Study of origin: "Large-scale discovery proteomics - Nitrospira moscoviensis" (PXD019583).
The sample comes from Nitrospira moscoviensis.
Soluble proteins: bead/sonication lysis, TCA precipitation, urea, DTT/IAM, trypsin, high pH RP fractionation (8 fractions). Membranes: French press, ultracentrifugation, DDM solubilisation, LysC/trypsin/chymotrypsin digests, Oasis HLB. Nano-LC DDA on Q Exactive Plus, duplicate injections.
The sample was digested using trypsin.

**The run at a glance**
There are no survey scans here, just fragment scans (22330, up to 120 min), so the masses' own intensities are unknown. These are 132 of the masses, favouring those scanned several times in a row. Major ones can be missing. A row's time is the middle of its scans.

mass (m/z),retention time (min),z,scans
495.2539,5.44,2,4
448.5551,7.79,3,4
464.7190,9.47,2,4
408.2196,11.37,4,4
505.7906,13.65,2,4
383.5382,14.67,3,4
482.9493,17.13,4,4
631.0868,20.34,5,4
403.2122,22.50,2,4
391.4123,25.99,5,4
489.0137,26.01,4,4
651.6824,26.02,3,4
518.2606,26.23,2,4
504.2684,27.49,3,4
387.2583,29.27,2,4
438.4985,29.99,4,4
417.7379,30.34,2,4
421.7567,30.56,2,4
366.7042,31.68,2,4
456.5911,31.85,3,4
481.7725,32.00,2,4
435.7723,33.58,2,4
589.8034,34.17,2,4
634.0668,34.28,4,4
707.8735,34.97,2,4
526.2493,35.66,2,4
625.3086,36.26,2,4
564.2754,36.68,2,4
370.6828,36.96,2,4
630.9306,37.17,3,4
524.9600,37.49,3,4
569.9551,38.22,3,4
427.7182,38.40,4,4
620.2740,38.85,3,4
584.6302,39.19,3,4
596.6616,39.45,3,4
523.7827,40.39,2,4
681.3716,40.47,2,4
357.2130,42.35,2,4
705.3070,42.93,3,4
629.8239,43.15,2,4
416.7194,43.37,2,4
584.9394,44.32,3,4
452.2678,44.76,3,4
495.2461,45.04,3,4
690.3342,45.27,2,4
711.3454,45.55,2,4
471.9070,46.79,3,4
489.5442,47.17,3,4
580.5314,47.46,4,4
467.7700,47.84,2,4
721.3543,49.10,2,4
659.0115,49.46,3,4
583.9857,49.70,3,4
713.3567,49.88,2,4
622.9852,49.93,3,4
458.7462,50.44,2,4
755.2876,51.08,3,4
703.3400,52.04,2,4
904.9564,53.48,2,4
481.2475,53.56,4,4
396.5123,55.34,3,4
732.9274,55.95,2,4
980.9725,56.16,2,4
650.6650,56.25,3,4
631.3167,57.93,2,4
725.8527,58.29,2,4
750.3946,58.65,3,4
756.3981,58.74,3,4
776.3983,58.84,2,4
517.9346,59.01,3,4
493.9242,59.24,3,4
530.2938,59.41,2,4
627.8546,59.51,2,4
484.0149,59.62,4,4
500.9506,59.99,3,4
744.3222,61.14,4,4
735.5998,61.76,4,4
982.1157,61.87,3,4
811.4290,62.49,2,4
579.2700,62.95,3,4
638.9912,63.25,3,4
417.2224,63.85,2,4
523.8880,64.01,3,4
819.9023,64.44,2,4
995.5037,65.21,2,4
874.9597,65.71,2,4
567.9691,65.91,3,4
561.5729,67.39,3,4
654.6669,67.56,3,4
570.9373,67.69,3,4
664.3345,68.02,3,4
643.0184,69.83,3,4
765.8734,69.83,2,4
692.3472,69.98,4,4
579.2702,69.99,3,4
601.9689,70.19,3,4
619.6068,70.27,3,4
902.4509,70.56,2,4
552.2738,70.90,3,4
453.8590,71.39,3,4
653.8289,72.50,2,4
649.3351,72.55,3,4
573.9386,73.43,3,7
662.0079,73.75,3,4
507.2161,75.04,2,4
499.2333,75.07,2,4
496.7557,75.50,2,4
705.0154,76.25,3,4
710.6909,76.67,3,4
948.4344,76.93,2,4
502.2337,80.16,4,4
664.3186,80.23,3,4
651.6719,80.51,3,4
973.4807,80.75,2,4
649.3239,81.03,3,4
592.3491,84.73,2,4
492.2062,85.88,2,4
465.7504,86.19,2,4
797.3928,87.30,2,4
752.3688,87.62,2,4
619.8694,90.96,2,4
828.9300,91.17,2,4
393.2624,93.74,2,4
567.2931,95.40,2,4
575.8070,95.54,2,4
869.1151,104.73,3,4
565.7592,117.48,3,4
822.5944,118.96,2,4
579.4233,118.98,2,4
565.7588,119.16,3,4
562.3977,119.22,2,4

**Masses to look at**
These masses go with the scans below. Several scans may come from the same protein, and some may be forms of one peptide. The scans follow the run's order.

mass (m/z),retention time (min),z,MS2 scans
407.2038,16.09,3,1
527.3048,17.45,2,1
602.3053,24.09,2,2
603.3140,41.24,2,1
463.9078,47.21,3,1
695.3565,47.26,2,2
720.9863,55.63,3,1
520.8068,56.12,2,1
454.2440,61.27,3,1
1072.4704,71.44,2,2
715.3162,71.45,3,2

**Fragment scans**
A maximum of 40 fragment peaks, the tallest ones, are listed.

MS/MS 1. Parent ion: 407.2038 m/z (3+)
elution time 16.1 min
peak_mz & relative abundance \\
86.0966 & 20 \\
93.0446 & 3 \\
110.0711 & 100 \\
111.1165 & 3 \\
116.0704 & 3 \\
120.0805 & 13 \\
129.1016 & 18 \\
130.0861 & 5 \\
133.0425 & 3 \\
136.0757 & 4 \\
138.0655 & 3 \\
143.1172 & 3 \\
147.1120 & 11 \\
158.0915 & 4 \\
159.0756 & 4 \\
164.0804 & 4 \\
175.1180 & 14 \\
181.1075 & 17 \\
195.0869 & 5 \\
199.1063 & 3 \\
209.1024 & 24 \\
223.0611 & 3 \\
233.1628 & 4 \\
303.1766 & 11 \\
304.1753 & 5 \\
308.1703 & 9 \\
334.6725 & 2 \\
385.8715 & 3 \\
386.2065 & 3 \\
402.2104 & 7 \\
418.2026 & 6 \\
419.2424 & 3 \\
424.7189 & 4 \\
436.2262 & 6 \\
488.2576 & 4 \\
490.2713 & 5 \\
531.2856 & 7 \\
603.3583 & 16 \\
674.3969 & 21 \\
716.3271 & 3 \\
Best hit: HGIPM[Oxidation]HLDGAR (confident, 99%)
Assigned peaks: 86.0966 L/I immonium, 110.0711 H immonium, 158.0915 y1-NH3, 175.1180 y1, 195.0869 b2, 303.1766 y3, 308.1703 b3, 334.6725 y6(2+), 385.8715 p-CH4SO(3+), 386.2065 p-CH4SO(3+) isotope, 418.2026 y4, 488.2576 b5-CH4SO, 531.2856 y5

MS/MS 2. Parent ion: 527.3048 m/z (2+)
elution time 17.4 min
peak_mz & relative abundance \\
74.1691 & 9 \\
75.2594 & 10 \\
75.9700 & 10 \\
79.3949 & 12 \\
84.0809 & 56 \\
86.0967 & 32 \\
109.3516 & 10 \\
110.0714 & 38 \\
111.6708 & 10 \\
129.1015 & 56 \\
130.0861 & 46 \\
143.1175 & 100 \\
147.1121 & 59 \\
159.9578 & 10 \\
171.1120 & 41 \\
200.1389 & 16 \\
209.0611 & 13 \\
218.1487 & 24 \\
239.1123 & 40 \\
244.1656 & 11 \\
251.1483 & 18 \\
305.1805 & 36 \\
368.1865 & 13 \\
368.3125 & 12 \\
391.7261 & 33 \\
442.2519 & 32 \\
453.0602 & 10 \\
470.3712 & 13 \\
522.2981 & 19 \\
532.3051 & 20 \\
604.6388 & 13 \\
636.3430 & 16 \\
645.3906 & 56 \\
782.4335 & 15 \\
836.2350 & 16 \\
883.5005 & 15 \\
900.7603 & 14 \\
Best hit: AVTHLNISAK (confident, 99%)
Assigned peaks: 84.0809 K-NH3 immonium, 86.0967 L/I immonium, 110.0714 H immonium, 129.1015 y1-H2O, 130.0861 y1-NH3, 143.1175 a2, 147.1121 y1, 171.1120 b2, 200.1389 y2-H2O, 218.1487 y2, 239.1123 int TH, 244.1656 a3, 251.1483 int HL, 305.1805 y3, 391.7261 y7(2+), 442.2519 y8(2+), 522.2981 b5, 532.3051 y5, 636.3430 b6, 645.3906 y6, 883.5005 y8

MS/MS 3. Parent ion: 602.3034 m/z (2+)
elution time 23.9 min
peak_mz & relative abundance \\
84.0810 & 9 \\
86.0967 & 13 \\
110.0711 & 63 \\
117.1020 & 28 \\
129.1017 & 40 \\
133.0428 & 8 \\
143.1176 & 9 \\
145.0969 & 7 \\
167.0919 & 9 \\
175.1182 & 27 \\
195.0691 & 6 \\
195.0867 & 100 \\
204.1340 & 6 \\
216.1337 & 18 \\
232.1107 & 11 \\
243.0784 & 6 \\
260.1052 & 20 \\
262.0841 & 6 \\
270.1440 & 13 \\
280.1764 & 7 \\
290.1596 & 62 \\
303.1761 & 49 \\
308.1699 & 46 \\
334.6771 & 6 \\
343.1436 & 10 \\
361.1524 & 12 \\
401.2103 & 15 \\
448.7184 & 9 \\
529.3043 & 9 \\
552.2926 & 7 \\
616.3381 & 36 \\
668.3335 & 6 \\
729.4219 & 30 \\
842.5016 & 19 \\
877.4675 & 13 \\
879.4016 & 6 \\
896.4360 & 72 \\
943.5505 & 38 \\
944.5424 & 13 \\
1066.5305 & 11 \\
Compared with scan 1, this peptide measures about 16.00 Da lighter. The peaks in common include that scan's b2, b3, y1, y3 and y6(2+).
Best hit: HGIPMHLDGAR (confident, 99%)
Assigned peaks: 86.0967 L/I immonium, 110.0711 H immonium, 167.0919 a2, 175.1182 y1, 195.0867 b2, 280.1764 a3, 290.1596 b3-H2O, 303.1761 y3, 308.1699 b3, 334.6771 y6(2+), 448.7184 y8(2+), 879.4016 y8-NH3, 896.4360 y8
Probably mixed in: VC[Carbamidomethyl]TLLSKPER (2+), giving 260.1052 b2, 361.1524 b3, 401.2103 y3, 529.3043 y4, 616.3381 y5, 729.4219 y6, 842.5016 y7, 943.5505 y8

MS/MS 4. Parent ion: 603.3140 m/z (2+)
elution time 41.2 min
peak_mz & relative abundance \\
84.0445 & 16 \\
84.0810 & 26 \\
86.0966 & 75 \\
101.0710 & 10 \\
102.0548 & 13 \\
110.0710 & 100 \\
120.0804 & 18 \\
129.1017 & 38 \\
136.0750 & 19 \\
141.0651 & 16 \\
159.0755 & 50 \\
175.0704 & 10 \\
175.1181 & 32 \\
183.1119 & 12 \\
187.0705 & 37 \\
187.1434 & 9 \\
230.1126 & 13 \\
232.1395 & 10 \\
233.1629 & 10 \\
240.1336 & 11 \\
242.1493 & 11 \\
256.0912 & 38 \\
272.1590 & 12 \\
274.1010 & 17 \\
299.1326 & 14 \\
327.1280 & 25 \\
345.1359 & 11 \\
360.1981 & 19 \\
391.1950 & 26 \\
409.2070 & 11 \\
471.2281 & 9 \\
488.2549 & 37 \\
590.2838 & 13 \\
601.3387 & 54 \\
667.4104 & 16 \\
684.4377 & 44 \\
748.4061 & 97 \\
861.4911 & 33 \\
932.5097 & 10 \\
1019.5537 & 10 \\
Best hit: GESALFIQQGR (confident, 99%)
Assigned peaks: 84.0445 E-H2O immonium, 86.0966 L/I immonium, 101.0710 Q immonium, 102.0548 E immonium, 120.0804 F immonium, 159.0755 a2, 175.1181 y1, 187.0705 b2, 232.1395 y2, 242.1493 int IQ, 256.0912 b3-H2O, 272.1590 int SAL, 274.1010 b3, 327.1280 b4-H2O, 345.1359 b4, 360.1981 y3, 471.2281 y4-NH3, 488.2549 y4, 601.3387 y5, 748.4061 y6, 861.4911 y7, 1019.5537 y9

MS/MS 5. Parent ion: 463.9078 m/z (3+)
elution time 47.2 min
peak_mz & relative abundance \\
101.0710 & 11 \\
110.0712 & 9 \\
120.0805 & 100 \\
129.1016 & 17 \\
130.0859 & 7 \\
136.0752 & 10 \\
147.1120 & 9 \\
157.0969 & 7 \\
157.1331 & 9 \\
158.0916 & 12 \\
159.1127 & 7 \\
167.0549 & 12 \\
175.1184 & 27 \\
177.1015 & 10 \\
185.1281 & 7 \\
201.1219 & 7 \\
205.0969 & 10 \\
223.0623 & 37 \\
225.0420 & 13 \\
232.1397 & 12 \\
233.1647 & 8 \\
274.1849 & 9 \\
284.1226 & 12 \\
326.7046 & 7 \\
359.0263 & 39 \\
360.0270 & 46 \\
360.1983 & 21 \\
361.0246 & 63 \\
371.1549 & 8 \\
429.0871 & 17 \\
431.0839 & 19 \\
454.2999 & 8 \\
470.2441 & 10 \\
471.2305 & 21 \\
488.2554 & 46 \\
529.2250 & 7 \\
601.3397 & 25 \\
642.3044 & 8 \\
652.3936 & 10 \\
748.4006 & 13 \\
Relative to scan 4, the neutral mass is about 184.09 Da heavier. Shared peaks include that scan's y1, y2, y3, y4, y5 and y6. Shifted by that mass: that scan's b2 to 371.1549 (b4 here), b4 to 529.2250 (b6 here).
Best hit: SPGESALFIQQGR (confident, 99%)
Assigned peaks: 101.0710 Q immonium, 120.0805 F immonium, 157.0969 a2, 157.1331 int AL-CO, 158.0916 y1-NH3, 175.1184 y1, 185.1281 int AL, 232.1397 y2, 284.1226 int PGE, 360.1983 y3, 371.1549 b4, 470.2441 y4-H2O, 471.2305 y4-NH3, 488.2554 y4, 529.2250 b6, 601.3397 y5, 642.3044 b7, 748.4006 y6

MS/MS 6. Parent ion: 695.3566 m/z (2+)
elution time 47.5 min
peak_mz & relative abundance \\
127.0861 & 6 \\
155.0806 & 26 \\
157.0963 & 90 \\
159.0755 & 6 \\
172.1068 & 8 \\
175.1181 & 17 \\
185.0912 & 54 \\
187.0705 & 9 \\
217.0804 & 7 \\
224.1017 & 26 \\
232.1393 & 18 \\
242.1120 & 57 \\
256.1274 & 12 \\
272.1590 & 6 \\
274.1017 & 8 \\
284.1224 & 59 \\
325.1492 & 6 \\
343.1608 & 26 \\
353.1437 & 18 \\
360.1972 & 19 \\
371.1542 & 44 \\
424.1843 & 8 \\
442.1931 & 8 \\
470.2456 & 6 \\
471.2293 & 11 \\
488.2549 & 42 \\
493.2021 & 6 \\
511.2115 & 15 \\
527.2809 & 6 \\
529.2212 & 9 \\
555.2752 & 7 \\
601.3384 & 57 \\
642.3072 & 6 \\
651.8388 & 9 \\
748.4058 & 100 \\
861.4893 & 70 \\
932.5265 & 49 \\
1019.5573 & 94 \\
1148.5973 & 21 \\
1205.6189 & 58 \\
Same neutral mass as scan 5, at another charge and at about the same time. The peaks in common include that scan's b6, b7, y1, y2, y3, y4, y5 and y6.
Best hit: SPGESALFIQQGR (confident, 99%)
Assigned peaks: 127.0861 int PG-CO, 155.0806 int PG, 157.0963 a2, 159.0755 int SA, 175.1181 y1, 185.0912 b2, 187.0705 int GE, 217.0804 int ES, 224.1017 b3-H2O, 232.1393 y2, 242.1120 b3, 272.1590 int SAL, 274.1017 int GES, 284.1224 int PGE, 343.1608 a4, 353.1437 b4-H2O, 360.1972 y3, 371.1542 b4, 442.1931 int PGESA, 470.2456 y4-H2O, 471.2293 y4-NH3, 488.2549 y4, 511.2115 b6-H2O, 529.2212 b6, 555.2752 int PGESAL, 601.3384 y5, 642.3072 b7, 651.8388 y12(2+), 748.4058 y6, 861.4893 y7, 932.5265 y8, 1019.5573 y9, 1148.5973 y10, 1205.6189 y11

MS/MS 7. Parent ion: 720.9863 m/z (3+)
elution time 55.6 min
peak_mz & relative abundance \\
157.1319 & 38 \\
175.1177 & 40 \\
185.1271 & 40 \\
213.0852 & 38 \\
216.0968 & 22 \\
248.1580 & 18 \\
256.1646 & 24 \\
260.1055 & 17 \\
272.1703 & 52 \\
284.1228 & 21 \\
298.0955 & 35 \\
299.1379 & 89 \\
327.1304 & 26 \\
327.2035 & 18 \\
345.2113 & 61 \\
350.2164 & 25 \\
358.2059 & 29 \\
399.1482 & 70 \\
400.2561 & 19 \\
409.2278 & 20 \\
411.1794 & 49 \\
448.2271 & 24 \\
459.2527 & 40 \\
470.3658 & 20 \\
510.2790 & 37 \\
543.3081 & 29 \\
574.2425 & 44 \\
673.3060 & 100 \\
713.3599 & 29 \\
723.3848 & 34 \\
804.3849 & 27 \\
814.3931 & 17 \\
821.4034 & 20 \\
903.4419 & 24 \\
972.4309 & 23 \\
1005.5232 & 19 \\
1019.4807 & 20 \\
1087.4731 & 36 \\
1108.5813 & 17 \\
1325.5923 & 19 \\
Best hit: C[Carbamidomethyl]HLYVPDADASQMDVNPTK (probable, 90%)
Assigned peaks: 248.1580 y2, 284.1228 int PDA, 298.0955 b2, 327.2035 y3-H2O, 345.2113 y3, 399.1482 int PDAD, 411.1794 b3, 459.2527 y4, 574.2425 b4, 673.3060 b5, 804.3849 y7, 1019.4807 y9
Probably mixed in: YYMDYTGC[Carbamidomethyl]GNTLNVTHPR (3+), giving 175.1177 y1, 272.1703 y2, 327.1304 b2, 409.2278 y3, 510.2790 y4, 723.3848 y6, 1108.5813 y10

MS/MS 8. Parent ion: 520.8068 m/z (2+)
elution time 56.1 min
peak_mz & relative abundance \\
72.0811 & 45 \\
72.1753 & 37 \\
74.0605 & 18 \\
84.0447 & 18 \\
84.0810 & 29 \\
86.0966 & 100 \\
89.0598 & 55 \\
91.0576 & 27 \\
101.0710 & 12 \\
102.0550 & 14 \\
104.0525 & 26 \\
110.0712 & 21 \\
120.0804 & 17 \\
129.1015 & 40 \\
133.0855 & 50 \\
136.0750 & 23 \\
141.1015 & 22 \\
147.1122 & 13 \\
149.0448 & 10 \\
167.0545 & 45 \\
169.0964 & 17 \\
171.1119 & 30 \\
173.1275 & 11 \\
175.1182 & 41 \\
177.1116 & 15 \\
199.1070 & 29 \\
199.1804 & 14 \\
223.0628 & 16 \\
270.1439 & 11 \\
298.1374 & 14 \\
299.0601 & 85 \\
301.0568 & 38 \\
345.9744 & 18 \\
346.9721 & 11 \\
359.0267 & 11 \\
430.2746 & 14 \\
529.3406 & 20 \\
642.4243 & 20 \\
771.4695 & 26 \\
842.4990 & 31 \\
Best hit: TPAEIVAALR (confident, 99%)
Assigned peaks: 72.0811 V immonium, 74.0605 a1, 84.0447 E-H2O immonium, 86.0966 L/I immonium, 102.0550 E immonium, 171.1119 a2, 175.1182 y1, 199.1070 b2, 270.1439 b3, 298.1374 int PAE, 430.2746 y4, 529.3406 y5, 642.4243 y6, 771.4695 y7, 842.4990 y8

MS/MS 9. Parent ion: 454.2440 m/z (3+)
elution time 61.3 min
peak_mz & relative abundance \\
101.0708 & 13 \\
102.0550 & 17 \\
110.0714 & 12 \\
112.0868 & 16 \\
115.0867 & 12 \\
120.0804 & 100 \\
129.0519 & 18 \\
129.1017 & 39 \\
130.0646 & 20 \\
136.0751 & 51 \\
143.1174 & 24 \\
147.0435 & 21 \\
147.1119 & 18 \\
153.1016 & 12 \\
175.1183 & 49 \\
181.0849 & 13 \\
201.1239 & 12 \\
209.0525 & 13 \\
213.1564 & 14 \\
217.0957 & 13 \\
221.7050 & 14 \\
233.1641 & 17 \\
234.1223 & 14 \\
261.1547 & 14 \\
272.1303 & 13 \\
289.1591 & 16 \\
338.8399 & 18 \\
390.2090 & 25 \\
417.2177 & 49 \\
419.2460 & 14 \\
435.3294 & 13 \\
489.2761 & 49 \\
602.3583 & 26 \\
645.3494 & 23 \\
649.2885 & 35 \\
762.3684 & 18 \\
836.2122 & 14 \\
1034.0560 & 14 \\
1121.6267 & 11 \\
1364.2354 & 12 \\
Best hit: NGPVDYIIVTNR (probable, 90%)
Assigned peaks: 112.0868 R-NH3 immonium, 136.0751 Y immonium, 175.1183 y1, 272.1303 y2-NH3, 289.1591 y2, 390.2090 y3, 489.2761 y4, 602.3583 y5

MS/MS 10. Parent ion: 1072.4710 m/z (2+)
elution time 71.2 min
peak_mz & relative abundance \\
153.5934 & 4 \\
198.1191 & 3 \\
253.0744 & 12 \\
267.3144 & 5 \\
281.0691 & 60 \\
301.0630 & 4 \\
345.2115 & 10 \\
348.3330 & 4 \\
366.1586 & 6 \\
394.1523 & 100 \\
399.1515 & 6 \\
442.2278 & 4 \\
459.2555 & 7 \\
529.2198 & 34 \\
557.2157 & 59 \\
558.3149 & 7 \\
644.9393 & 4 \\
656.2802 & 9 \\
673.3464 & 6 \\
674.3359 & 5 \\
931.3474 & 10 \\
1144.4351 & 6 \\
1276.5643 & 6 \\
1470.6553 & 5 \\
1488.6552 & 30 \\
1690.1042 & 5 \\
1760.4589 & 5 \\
Best hit: C[Pyro-carbamidomethyl]HLYVPDADASQMDVNPTK (likely, 75%); anything else (unlikely, 25%)
Assigned peaks: 253.0744 a2, 281.0691 b2, 345.2115 y3, 366.1586 a3, 394.1523 b3, 399.1515 int PDAD, 442.2278 y4-NH3, 459.2555 y4, 529.2198 a4, 557.2157 b4, 558.3149 y5, 656.2802 b5, 673.3464 y6, 1276.5643 y12, 1470.6553 y14-H2O, 1488.6552 y14

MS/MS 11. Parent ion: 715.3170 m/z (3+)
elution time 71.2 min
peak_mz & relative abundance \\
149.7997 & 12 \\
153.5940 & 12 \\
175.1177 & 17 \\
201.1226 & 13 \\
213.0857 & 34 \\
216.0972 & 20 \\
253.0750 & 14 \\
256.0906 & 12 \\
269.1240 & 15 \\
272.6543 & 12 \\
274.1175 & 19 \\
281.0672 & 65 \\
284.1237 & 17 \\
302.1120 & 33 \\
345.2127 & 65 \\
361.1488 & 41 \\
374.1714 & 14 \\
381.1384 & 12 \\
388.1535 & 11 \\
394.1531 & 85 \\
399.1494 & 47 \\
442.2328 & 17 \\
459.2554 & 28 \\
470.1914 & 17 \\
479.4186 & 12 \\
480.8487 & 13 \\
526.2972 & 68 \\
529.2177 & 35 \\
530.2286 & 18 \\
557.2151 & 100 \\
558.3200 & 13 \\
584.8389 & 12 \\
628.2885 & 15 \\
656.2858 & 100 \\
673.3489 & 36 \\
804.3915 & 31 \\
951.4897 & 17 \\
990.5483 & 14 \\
Relative to scan 7, the neutral mass is about 17.01 Da lighter. The peaks in common include that scan's y3, y4 and y7. Moved by the same mass: scan 7's b5 to 656.2858.
Best hit: C[Pyro-carbamidomethyl]HLYVPDADASQMDVNPTK (likely, 75%); anything else (unlikely, 25%)
Assigned peaks: 213.0857 int PD, 216.0972 int SQ, 253.0750 a2, 281.0672 b2, 284.1237 int PDA, 345.2127 y3, 394.1531 b3, 399.1494 int PDAD, 442.2328 y4-NH3, 459.2554 y4, 529.2177 a4, 557.2151 b4, 558.3200 y5, 628.2885 a5, 656.2858 b5, 673.3489 y6, 804.3915 y7

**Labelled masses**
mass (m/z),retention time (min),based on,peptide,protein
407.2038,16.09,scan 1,HGIPM[Oxidation]HLDGAR,ltaA
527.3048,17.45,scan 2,AVTHLNISAK,ltaA
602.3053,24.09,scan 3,HGIPMHLDGAR,ltaA
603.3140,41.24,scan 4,GESALFIQQGR,Metallo-beta-lactamase domain-containing protein (A0A0K2GAX6)
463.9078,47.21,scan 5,SPGESALFIQQGR,Metallo-beta-lactamase domain-containing protein (A0A0K2GAX6)
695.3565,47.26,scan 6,SPGESALFIQQGR,Metallo-beta-lactamase domain-containing protein (A0A0K2GAX6)
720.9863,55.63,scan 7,C[Carbamidomethyl]HLYVPDADASQMDVNPTK,Metallo-beta-lactamase domain-containing protein (A0A0K2GAX6)
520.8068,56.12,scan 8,TPAEIVAALR,ltaA
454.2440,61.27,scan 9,NGPVDYIIVTNR,Metallo-beta-lactamase domain-containing protein (A0A0K2GAX6)
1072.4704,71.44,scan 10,C[Pyro-carbamidomethyl]HLYVPDADASQMDVNPTK (uncertain),"Metallo-beta-lactamase domain-containing protein (A0A0K2GAX6), if the peptide is right"
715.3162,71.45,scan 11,C[Pyro-carbamidomethyl]HLYVPDADASQMDVNPTK (uncertain),"Metallo-beta-lactamase domain-containing protein (A0A0K2GAX6), if the peptide is right"

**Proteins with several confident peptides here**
- Scans 1, 2, 3 and 8: 3 peptides of L-allo-threonine aldolase (ltaA, A0A0K2GAZ3). These scans cover residues 161-171, 294-303 and 319-328 of its 343 residues.
- Scans 4, 5, 6, 7 and 9: 4 peptides of Metallo-beta-lactamase domain-containing protein (NITMOv2_1319, A0A0K2GAX6). These scans cover residues 52-63, 78-96 and 118-130 of its 198 residues. Scans 10 and 11 may belong here too.